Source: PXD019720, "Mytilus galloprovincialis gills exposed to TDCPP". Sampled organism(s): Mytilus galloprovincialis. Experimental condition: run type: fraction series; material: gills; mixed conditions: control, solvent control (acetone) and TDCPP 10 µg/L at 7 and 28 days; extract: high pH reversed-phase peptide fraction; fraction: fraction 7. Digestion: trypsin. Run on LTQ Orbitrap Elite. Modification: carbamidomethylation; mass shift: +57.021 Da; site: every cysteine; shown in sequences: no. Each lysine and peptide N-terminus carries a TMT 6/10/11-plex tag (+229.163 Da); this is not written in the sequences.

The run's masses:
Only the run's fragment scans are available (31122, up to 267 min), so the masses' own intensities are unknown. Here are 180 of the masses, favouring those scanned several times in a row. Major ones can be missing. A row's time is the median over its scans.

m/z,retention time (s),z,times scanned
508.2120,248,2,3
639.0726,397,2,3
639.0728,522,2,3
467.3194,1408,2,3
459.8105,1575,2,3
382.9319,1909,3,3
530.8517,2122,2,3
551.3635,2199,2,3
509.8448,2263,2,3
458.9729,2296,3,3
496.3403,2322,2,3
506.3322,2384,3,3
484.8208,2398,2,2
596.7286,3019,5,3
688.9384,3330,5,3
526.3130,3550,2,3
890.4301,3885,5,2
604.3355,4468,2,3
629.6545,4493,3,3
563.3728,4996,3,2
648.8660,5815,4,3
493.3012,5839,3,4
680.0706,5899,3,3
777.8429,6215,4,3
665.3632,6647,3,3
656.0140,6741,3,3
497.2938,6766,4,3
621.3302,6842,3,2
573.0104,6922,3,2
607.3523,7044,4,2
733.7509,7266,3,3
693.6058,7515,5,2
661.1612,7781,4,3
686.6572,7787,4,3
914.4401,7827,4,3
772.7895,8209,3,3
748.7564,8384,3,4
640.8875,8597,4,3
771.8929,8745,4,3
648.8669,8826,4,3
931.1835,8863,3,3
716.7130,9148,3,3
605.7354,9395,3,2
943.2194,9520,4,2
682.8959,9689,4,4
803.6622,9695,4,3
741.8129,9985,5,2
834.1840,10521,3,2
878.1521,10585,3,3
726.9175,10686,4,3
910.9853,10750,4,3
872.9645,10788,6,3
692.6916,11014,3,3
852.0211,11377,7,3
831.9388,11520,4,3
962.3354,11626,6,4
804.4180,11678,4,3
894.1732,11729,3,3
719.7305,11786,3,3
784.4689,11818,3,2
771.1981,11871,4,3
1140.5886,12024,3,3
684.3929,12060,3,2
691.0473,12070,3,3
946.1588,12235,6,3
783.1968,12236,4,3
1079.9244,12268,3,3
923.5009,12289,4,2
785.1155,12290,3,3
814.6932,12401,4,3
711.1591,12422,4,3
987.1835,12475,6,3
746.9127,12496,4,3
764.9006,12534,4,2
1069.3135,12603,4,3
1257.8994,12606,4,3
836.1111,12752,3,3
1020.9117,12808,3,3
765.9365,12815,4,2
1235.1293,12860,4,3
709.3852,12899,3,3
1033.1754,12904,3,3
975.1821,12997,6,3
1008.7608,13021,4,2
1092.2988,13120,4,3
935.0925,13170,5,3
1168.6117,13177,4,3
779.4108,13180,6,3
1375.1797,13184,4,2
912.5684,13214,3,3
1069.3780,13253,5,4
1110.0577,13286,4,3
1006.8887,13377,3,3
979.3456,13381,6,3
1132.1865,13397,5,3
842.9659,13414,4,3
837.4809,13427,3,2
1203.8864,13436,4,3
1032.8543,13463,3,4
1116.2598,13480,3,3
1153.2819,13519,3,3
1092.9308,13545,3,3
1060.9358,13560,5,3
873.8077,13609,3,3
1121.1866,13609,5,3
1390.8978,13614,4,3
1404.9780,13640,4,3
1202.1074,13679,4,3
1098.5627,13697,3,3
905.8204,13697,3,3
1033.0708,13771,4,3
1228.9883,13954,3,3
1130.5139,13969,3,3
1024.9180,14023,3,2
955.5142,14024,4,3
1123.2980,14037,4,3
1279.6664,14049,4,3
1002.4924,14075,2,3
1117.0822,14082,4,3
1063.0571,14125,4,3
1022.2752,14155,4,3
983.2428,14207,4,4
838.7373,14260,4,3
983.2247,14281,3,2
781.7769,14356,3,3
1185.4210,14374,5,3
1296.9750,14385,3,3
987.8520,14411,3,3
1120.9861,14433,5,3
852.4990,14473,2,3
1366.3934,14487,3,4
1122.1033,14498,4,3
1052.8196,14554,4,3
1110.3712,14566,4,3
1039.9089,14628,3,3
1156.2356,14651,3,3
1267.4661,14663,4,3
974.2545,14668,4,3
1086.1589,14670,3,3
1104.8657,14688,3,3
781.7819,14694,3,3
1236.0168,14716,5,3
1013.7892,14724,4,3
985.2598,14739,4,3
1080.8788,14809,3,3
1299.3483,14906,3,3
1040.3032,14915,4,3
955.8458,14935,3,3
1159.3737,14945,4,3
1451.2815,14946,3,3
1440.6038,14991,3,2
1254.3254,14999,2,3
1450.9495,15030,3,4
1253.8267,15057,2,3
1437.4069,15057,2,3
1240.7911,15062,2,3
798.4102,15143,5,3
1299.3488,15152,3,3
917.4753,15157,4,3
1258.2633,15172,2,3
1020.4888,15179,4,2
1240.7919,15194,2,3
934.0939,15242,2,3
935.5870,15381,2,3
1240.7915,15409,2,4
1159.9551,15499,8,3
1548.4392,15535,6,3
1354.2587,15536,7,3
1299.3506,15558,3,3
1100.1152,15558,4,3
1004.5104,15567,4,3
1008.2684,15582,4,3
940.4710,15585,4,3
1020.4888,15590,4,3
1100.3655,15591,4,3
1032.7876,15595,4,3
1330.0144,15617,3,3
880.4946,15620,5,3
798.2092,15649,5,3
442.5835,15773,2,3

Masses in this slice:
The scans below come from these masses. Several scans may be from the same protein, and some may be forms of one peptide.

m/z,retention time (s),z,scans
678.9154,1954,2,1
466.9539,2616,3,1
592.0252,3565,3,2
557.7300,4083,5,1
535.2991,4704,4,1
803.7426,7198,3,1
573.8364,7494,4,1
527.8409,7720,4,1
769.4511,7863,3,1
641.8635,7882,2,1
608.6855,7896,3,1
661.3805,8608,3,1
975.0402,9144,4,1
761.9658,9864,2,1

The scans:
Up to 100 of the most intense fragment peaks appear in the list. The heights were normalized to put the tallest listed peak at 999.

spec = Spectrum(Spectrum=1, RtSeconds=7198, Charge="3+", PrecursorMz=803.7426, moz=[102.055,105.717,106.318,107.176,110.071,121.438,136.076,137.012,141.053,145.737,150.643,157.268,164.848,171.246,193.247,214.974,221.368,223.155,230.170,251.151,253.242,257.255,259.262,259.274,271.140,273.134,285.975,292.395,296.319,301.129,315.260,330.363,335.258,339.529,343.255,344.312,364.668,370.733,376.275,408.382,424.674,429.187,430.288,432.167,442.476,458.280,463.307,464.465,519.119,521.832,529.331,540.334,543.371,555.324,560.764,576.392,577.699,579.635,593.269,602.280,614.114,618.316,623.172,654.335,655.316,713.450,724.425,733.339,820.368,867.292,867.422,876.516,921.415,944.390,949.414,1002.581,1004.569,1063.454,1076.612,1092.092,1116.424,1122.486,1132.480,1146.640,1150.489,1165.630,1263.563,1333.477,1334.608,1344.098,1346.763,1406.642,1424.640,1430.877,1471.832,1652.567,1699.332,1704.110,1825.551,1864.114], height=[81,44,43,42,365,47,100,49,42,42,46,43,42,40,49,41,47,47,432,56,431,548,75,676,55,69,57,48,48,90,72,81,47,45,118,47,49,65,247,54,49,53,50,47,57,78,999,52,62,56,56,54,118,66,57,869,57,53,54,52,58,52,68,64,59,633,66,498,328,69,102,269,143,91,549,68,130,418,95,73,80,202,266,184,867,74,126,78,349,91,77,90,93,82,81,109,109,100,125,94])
Call: IDCDSENSIAAQYHISK (99%)
Source protein: Endoplasmic reticulum resident protein 44 (MGAL_10B003642, A0A8B6H228)
Annotation: imm E 102.055, imm H 110.071, imm Y 136.076, y2-H2O^2 223.155, tag ion 230.170, internal-HI 251.151, internal-AAQ 271.140, internal-YH-CO 273.134, internal-YH 301.129, a1 315.260, b1 343.255, y1 376.275, internal-QYH 429.187, a2 430.288, b2 458.280, y2 463.307, y3 576.392, b3 618.316, y4 713.450, b4 733.339, b5 820.368, y5 876.516, a6 921.415, b6 949.414, y6 1004.569, b7 1063.454, a8 1122.486, b8-H2O 1132.480, y8 1146.640, b8 1150.489, b9 1263.563, b10 1334.608, y10 1346.763

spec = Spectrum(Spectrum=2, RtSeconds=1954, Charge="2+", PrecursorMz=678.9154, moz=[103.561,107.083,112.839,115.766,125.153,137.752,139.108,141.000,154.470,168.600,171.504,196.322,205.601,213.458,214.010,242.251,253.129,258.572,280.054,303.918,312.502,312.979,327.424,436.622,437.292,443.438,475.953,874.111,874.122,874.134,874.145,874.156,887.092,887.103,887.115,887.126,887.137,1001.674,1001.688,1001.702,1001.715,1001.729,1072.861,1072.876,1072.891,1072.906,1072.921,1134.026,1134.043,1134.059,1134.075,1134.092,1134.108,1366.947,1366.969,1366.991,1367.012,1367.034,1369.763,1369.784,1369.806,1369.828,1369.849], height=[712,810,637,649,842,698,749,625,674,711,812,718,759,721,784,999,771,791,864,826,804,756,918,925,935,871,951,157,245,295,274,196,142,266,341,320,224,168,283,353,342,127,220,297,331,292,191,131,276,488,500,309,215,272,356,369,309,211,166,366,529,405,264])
Call: no reliable match

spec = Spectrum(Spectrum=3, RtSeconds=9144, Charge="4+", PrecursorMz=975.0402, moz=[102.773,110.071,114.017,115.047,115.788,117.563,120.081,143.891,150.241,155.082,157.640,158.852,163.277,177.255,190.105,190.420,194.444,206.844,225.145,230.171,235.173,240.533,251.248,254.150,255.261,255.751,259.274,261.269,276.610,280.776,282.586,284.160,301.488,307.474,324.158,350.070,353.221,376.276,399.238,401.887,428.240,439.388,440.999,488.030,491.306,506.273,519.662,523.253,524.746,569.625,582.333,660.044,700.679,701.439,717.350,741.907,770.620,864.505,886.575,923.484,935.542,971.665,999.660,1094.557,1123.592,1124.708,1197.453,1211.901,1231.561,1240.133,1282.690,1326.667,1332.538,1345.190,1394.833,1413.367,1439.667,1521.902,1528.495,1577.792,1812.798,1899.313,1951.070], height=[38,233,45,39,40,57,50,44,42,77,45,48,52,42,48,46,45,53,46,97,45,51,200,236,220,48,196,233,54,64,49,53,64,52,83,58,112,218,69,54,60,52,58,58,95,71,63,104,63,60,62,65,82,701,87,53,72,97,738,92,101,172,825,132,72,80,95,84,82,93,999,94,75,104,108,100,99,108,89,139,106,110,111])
Call: GKIEIPPEAQPGVVPSVYTGHPSYAYPLDK (90%)
Source protein: DUF4476 domain-containing protein (MGAL_10B066560, A0A8B6H7A5)
Annotation: imm H 110.071, internal-PG 155.082, tag ion 230.171, internal-PGV 254.150, internal-VPS 284.160, internal-PPE 324.158, internal-PGVV 353.221, y1 376.276, y2 491.306, internal-PPEAQ 523.253, y4 701.439, y5 864.505, b4 886.575, y6 935.542, a5 971.665, b5 999.660, y9 1282.690, b10 1521.902

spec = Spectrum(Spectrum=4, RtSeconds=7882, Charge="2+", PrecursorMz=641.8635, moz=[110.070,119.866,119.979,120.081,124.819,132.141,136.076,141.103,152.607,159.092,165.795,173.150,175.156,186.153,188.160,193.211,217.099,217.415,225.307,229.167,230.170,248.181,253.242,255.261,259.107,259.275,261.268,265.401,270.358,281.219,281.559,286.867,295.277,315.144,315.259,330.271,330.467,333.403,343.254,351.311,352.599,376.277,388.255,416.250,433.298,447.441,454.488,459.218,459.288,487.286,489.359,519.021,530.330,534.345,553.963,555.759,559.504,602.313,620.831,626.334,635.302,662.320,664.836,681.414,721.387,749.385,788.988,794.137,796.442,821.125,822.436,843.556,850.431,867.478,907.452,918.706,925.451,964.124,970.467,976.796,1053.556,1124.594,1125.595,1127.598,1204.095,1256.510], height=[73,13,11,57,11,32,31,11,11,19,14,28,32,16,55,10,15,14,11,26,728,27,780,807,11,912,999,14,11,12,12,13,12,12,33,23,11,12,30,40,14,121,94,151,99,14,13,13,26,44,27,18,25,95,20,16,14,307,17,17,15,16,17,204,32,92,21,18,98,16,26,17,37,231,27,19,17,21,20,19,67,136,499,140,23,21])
Call: WADFTGK (99%)
Source protein: Serine/threonine-protein phosphatase 6 regulatory subunit 3 (MGAL_10B025671, A0A8B6H459)
Annotation: imm F 120.081, imm W 159.092, tag ion 230.170, y1 376.277, a1 388.255, b1 416.250, y2 433.298, a2 459.288, b2 487.286, y3 534.345, b3 602.313, y4 681.414, a4 721.387, b4 749.385, y5 796.442, a5 822.436, b5 850.431, y6 867.478, b6 907.452

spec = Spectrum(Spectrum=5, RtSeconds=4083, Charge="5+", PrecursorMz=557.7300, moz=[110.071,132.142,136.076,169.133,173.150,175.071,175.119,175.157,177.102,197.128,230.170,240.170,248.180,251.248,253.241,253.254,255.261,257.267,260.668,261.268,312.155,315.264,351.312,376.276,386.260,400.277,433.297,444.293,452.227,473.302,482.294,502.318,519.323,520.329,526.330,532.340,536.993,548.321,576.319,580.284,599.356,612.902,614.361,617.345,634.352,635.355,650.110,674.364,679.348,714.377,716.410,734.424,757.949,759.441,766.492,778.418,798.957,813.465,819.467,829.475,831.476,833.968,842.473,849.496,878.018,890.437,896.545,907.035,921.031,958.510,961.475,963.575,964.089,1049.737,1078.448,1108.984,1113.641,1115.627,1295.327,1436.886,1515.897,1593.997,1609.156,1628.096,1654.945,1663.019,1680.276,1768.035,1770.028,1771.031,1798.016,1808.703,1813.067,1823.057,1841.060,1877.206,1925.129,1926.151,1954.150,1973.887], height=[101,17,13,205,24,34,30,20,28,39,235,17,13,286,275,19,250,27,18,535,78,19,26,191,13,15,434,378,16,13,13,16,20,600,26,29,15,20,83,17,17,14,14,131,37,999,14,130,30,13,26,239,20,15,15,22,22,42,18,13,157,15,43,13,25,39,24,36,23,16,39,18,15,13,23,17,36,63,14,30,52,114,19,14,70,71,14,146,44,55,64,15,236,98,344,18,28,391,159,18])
Call: SRPKPKPDCSLPVDSGK (99%)
Source protein: BPTI/Kunitz inhibitor domain-containing protein (MGAL_10B017983, A0A8B6HLE6)
Annotation: internal-PV-CO 169.133, internal-PV 197.128, tag ion 230.170, y3^2 260.668, internal-PVD 312.155, y1 376.276, y2 433.297, b2 473.302, y3-H2O 502.318, y3 520.329, b10^3 614.361, y4-H2O 617.345, y4 635.355, y5-H2O 716.410, y5 734.424, y6-H2O 813.465, y6 831.476, b10^2 921.031, b8 1593.997, a10 1813.067, b10-H2O 1823.057, b10 1841.060, a11 1926.151, b11 1954.150
Likely co-fragmented peptide: RVVSPQVVQGGYR (3+), giving y1 175.119, y4 452.227, y5 580.284, y6 679.348, y7 778.418, b6 896.545

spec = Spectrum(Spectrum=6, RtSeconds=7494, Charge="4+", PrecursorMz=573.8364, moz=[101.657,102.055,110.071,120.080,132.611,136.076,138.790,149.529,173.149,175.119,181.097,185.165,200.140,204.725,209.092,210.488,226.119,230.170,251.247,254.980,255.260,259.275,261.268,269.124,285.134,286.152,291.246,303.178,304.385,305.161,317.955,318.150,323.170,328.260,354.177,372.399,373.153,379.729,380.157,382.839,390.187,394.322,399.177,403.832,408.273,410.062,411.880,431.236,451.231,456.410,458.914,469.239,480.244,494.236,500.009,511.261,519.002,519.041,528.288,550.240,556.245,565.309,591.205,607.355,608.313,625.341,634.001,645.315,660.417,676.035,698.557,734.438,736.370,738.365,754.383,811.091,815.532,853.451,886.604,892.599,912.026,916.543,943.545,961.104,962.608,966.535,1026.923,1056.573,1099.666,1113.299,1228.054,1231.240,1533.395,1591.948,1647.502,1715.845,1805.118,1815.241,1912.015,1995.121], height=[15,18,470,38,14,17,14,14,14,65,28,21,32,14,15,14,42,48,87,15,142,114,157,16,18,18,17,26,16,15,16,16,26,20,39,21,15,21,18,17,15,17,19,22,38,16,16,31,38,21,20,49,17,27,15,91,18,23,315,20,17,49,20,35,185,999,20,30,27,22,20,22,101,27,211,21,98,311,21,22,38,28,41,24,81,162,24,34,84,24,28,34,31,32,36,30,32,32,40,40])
Call: LKDFHNLLVEPPQQR (99%)
Source protein: Serine/threonine-protein phosphatase 6 regulatory subunit 3 (MGAL_10B025671, A0A8B6H459)
Annotation: imm E 102.055, imm H 110.071, imm F 120.080, y1 175.119, internal-PQ 226.119, tag ion 230.170, internal-FH 285.134, y2-NH3 286.152, y2 303.178, internal-PPQ 323.170, internal-PQQ 354.177, internal-FHN 399.177, b3^2 408.273, y3 431.236, internal-PPQQ 451.231, y4-NH3 511.261, y4 528.288, b6^2 607.355, y5-NH3 608.313, y5 625.341, y6-H2O 736.370, y6 754.383, b3 815.532, y7 853.451, b4 962.608, y8 966.535, b5 1099.666

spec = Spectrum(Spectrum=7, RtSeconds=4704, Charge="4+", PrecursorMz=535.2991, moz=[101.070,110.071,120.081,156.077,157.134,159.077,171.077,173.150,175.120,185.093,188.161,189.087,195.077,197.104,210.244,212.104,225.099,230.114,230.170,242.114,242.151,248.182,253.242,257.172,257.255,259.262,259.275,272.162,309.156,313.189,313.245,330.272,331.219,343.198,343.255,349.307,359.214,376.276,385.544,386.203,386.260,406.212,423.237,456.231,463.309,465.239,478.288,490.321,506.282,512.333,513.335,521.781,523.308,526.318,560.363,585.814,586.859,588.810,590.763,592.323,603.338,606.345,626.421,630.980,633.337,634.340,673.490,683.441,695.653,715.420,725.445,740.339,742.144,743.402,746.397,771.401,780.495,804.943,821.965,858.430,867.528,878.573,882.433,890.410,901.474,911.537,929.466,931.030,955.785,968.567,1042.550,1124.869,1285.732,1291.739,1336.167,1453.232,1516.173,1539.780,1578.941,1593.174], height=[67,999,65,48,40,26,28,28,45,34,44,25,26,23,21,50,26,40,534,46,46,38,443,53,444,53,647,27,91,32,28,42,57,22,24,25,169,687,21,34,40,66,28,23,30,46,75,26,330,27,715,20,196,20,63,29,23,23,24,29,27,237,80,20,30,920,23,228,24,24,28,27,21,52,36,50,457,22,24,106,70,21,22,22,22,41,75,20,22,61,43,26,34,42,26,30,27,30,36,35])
Call: EFQHSALQTSPGIHK (99%)
Source protein: NCK-associated protein 1 (MGAL_10B018105, A0A8B6H369)
Annotation: imm Q 101.070, imm H 110.071, imm F 120.081, internal-SA 159.077, internal-TS-H2O 171.077, internal-SP 185.093, internal-TS 189.087, internal-HS-CO 197.104, internal-QT-H2O 212.104, internal-HS 225.099, internal-QT 230.114, tag ion 230.170, internal-SPG 242.114, internal-LQ 242.151, y2^2 257.172, internal-SAL 272.162, internal-ALQ 313.189, a1 331.219, internal-LQT 343.198, b1 359.214, y1 376.276, b4^2 386.203, b6-H2O^2 456.231, b6^2 465.239, a2 478.288, b2 506.282, y2 513.335, b7^2 521.781, b8^2 585.814, a3 606.345, y3 626.421, b3 634.340, y4 683.441, a4 743.402, b4 771.401, y5 780.495, b5 858.430, y6 867.528, a6 901.474, b6 929.466, y7 968.567, b7 1042.550

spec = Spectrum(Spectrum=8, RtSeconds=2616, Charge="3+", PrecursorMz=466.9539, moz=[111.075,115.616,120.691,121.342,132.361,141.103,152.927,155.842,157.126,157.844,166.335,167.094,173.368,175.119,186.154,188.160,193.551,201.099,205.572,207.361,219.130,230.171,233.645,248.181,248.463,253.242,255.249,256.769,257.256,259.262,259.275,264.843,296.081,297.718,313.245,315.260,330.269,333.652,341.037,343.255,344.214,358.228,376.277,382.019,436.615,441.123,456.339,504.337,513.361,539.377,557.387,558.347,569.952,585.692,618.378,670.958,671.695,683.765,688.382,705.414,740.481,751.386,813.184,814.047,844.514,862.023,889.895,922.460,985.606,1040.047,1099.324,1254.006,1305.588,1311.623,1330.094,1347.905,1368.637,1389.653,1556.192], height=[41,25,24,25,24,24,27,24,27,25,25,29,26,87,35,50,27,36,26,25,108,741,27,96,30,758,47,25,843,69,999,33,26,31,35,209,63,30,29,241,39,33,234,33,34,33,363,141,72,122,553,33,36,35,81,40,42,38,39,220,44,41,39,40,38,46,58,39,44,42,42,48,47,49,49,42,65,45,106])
Call: IITHSNQK (99%)
Source protein: Chromodomain-helicase-DNA-binding protein 2 (MGAL_10B041043, A0A8B6CRN0)
Annotation: tag ion 230.171, a1 315.260, b1 343.255, y1 376.277, b2 456.339, y2 504.337, b3-H2O 539.377, b3 557.387, y3 618.378, y4-NH3 688.382, y4 705.414

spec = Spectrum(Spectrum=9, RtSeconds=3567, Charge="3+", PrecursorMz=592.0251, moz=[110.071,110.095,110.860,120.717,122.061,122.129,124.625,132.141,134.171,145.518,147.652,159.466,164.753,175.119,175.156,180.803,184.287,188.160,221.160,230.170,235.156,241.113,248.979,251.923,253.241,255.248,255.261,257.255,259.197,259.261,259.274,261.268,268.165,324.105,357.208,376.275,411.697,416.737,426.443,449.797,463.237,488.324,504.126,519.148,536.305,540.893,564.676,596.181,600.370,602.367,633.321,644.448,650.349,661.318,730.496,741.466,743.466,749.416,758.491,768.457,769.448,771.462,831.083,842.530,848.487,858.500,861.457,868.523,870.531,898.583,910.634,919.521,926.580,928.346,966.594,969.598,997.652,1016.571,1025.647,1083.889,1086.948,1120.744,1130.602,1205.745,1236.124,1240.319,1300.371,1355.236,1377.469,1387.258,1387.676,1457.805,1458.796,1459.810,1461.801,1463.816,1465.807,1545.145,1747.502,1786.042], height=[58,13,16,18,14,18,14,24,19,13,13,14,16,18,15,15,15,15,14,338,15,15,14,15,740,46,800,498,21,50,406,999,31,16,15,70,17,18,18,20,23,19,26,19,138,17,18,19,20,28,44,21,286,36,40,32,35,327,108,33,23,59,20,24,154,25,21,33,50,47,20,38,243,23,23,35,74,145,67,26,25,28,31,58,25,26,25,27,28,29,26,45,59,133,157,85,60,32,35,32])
Call: GKNPAVVNCK (99%)
Source protein: NF-kappa-B inhibitor zeta (MGAL_10B036012, A0A8B6CK78)
Annotation: tag ion 230.170, a1 259.197, internal-PAV 268.165, y1 376.275, y2 536.305, y3-NH3 633.321, b2 644.448, y3 650.349, a3 730.496, b3-NH3 741.466, y4 749.416, b3 758.491, y5 848.487, a5 898.583, y6 919.521, b5 926.580, a6 997.652, y7 1016.571, b6 1025.647

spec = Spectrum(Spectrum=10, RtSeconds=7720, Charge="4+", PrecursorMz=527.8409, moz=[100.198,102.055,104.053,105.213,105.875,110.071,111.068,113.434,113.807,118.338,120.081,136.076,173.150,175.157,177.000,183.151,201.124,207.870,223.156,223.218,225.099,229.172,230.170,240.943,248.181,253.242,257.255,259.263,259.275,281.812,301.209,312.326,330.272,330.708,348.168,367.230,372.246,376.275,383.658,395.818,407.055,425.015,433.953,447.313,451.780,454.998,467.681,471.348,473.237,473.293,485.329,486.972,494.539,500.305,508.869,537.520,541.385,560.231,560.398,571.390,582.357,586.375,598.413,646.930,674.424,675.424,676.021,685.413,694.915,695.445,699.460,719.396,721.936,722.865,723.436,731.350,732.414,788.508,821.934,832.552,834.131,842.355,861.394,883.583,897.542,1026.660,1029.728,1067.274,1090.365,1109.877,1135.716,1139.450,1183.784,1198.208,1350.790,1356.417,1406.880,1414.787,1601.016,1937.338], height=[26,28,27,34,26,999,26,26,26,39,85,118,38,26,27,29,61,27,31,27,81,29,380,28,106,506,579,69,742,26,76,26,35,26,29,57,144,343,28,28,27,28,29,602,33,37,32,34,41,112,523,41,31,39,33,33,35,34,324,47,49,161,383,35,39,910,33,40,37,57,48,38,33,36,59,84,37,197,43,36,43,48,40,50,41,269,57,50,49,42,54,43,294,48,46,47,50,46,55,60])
Call: AALILKDHIDIAK (99%)
Source protein: NCK-associated protein 1 (MGAL_10B018105, A0A8B6H369)
Annotation: imm H 110.071, tag ion 230.170, b1 301.209, b2 372.246, y1 376.275, y2 447.313, internal-LK 471.348, internal-KD 473.293, b3 485.329, y3 560.398, internal-LKD 586.375, b4 598.413, y4 675.424, internal-ILKD 699.460, internal-LKDH 723.436, y5 788.508, b7 1183.784

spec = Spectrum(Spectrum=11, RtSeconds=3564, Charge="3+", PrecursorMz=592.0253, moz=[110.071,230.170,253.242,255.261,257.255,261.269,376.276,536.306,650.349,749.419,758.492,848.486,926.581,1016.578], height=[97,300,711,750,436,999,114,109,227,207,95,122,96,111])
The same precursor as scan 9 and at about the same time. Shared peaks include that scan's b3, b5, y1, y2, y3, y4, y5 and y7.
Call: GKNPAVVNCK (99%)
Source protein: NF-kappa-B inhibitor zeta (MGAL_10B036012, A0A8B6CK78)
Annotation: tag ion 230.170, y1 376.276, y2 536.306, y3 650.349, y4 749.419, b3 758.492, y5 848.486, b5 926.581, y7 1016.578

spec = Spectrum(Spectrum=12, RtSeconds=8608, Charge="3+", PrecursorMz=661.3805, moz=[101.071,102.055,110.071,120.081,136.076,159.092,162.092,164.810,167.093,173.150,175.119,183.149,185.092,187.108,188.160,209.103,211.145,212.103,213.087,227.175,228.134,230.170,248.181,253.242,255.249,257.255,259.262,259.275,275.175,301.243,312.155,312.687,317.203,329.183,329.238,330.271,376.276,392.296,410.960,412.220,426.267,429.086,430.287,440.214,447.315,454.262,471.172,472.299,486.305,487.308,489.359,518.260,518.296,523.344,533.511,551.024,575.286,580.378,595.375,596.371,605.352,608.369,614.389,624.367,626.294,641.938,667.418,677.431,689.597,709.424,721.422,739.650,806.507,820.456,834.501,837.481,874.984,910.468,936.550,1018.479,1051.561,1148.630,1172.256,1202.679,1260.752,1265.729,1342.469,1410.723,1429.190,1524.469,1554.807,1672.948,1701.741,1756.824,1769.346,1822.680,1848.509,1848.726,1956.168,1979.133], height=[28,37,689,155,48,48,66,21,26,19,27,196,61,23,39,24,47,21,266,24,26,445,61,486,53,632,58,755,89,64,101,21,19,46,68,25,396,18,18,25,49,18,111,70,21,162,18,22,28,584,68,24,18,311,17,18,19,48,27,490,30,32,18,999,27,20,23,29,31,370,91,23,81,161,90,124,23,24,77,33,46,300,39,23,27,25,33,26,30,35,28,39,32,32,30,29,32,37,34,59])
Call: VTGHPIPDVQWFK (99%)
Source protein: Titin (MGAL_10B059352, A0A8B6G036)
Annotation: imm Q 101.071, imm H 110.071, imm F 120.081, imm W 159.092, internal-PI-CO 183.149, internal-PD-CO 185.092, internal-PI 211.145, internal-PD 213.087, internal-VQ 228.134, tag ion 230.170, a1 301.243, internal-PDV 312.155, b4^2 312.687, b1 329.238, y1 376.276, b2 430.287, internal-PDVQ 440.214, b3 487.308, y2 523.344, a4 596.371, b4 624.367, internal-PDVQW 626.294, y3 709.424, b5 721.422, a6 806.507, y4-NH3 820.456, b6 834.501, y4 837.481, y5 936.550, y7 1148.630

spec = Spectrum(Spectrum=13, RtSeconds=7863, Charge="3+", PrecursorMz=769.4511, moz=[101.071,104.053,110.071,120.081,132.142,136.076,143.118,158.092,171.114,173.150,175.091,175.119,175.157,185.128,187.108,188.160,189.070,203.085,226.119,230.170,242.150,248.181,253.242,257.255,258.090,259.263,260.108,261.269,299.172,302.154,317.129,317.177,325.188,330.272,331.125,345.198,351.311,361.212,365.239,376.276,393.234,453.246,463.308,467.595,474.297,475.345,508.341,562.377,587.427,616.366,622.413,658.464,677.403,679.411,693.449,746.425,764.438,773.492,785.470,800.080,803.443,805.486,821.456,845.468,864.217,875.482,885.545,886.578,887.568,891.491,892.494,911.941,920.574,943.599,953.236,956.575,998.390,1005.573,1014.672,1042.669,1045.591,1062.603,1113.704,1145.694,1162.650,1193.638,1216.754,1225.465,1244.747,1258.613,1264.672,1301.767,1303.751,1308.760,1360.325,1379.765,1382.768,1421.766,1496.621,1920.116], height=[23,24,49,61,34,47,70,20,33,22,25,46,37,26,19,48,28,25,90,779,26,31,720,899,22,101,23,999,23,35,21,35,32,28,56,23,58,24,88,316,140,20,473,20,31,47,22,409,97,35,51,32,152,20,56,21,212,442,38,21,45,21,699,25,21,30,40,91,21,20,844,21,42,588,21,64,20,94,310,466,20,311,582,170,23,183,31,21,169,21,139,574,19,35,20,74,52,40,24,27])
Call: VDKVAICLGTNDVSK (70%); or VDKVAICGLTNDVSK (10%)
The order of two neighbouring residues is in doubt.
Source protein: CCHC-type domain-containing protein (MGAL_10B064893, A0A8B6G2P3), if the peptide is right
Annotation, assuming the first: tag ion 230.170, internal-TND 331.125, y1 376.276, y2 463.308, y3 562.377, y4 677.403, y6 892.494, y8 1062.603, a7 1216.754, b7 1244.747

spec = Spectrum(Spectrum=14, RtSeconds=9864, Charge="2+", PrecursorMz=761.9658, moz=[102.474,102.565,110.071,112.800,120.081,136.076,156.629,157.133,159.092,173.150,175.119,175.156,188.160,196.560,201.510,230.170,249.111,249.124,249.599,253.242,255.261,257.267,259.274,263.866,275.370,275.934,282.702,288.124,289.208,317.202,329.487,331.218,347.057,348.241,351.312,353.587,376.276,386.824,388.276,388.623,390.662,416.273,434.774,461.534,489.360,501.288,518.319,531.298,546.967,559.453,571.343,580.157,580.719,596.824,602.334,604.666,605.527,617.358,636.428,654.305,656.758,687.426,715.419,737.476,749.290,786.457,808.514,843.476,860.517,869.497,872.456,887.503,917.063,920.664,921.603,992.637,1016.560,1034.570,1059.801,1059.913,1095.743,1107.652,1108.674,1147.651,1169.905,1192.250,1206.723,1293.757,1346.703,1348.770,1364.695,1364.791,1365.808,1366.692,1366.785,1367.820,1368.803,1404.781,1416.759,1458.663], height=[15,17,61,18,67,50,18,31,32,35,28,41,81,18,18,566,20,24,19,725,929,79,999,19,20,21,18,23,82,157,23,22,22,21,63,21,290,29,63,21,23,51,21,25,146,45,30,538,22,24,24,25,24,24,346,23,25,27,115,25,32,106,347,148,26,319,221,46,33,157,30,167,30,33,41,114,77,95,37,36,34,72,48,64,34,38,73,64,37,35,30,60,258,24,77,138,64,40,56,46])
Call: SVDALATFIK (99%)
Source protein: Endoplasmic reticulum resident protein 44 (MGAL_10B003642, A0A8B6H228)
Annotation: imm F 120.081, tag ion 230.170, a1 289.208, b1 317.202, y1 376.276, a2 388.276, b2 416.273, y2 489.360, b3 531.298, b4 602.334, y3 636.428, a5 687.426, b5 715.419, y4 737.476, b6 786.457, y5 808.514, b7-H2O 869.497, b7 887.503, y6 921.603, y7 992.637, b8-H2O 1016.560, b8 1034.570, y8 1107.652, b9 1147.651, y9 1206.723

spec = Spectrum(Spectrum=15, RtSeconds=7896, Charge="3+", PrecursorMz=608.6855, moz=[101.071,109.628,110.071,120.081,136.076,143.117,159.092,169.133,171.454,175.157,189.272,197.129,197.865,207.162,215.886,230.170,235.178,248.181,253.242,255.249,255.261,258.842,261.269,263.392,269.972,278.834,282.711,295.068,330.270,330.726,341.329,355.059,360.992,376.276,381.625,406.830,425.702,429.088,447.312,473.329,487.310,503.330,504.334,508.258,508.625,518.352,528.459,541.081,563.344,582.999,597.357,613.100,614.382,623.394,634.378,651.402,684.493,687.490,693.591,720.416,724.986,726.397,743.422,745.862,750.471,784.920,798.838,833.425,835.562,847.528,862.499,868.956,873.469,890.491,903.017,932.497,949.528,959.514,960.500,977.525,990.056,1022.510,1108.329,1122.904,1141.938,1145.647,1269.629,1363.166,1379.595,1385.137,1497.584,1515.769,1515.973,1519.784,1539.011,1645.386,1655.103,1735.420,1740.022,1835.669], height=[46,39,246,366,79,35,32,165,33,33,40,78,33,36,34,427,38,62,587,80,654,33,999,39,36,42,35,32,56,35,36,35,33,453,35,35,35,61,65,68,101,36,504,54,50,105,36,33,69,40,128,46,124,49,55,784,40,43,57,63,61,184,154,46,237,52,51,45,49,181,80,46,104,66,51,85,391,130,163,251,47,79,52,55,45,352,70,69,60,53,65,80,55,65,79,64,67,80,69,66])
Call: RLDEFSPVFQK (99%)
Source protein: Titin (MGAL_10B059352, A0A8B6G036)
Annotation: imm Q 101.071, imm F 120.081, tag ion 230.170, y1 376.276, y2-NH3 487.310, y2 504.334, b3-NH3 597.357, b3 614.382, y3-NH3 634.378, y3 651.402, b4-NH3 726.397, b4 743.422, y4 750.471, y5 847.528, a5 862.499, b5-NH3 873.469, b5 890.491, a6 949.528, b6-H2O 959.514, b6-NH3 960.500, b6 977.525

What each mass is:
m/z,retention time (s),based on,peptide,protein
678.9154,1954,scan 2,unlabelled,-
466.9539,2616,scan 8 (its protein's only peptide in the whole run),IITHSNQK,Chromodomain-helicase-DNA-binding protein 2 (A0A8B6CRN0) (rests on one peptide)
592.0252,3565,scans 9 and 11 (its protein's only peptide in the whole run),GKNPAVVNCK,NF-kappa-B inhibitor zeta (A0A8B6CK78) (rests on one peptide)
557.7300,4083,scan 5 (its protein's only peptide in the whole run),SRPKPKPDCSLPVDSGK,BPTI/Kunitz inhibitor domain-containing protein (A0A8B6HLE6) (rests on one peptide)
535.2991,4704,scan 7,EFQHSALQTSPGIHK,NCK-associated protein 1 (A0A8B6H369)
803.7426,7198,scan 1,IDCDSENSIAAQYHISK,Endoplasmic reticulum resident protein 44 (A0A8B6H228)
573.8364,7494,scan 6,LKDFHNLLVEPPQQR,Serine/threonine-protein phosphatase 6 regulatory subunit 3 (A0A8B6H459)
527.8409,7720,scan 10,AALILKDHIDIAK,NCK-associated protein 1 (A0A8B6H369)
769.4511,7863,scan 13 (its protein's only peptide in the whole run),VDKVAICLGTNDVSK (uncertain),"CCHC-type domain-containing protein (A0A8B6G2P3), if the peptide is right (rests on one peptide)"
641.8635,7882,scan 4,WADFTGK,Serine/threonine-protein phosphatase 6 regulatory subunit 3 (A0A8B6H459)
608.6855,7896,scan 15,RLDEFSPVFQK,Titin (A0A8B6G036)
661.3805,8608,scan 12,VTGHPIPDVQWFK,Titin (A0A8B6G036)
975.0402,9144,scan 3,GKIEIPPEAQPGVVPSVYTGHPSYAYPLDK,DUF4476 domain-containing protein (A0A8B6H7A5)
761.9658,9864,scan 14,SVDALATFIK,Endoplasmic reticulum resident protein 44 (A0A8B6H228)

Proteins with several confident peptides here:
- Scans 1 and 14: 2 peptides of Endoplasmic reticulum resident protein 44 (MGAL_10B003642, A0A8B6H228). These scans cover residues 89-105 and 127-136 of its 426 residues.
- Scans 4 and 6: 2 peptides of Serine/threonine-protein phosphatase 6 regulatory subunit 3 (MGAL_10B025671, A0A8B6H459). These scans cover residues 307-321 and 729-735 of its 952 residues.
- Scans 7 and 10: 2 peptides of NCK-associated protein 1 (MGAL_10B018105, A0A8B6H369). These scans cover residues 309-323 and 491-503 of its 1138 residues.
- Scans 12 and 15: 2 peptides of Titin (MGAL_10B059352, A0A8B6G036). These scans cover residues 725-735 and 1319-1331 of its 3567 residues.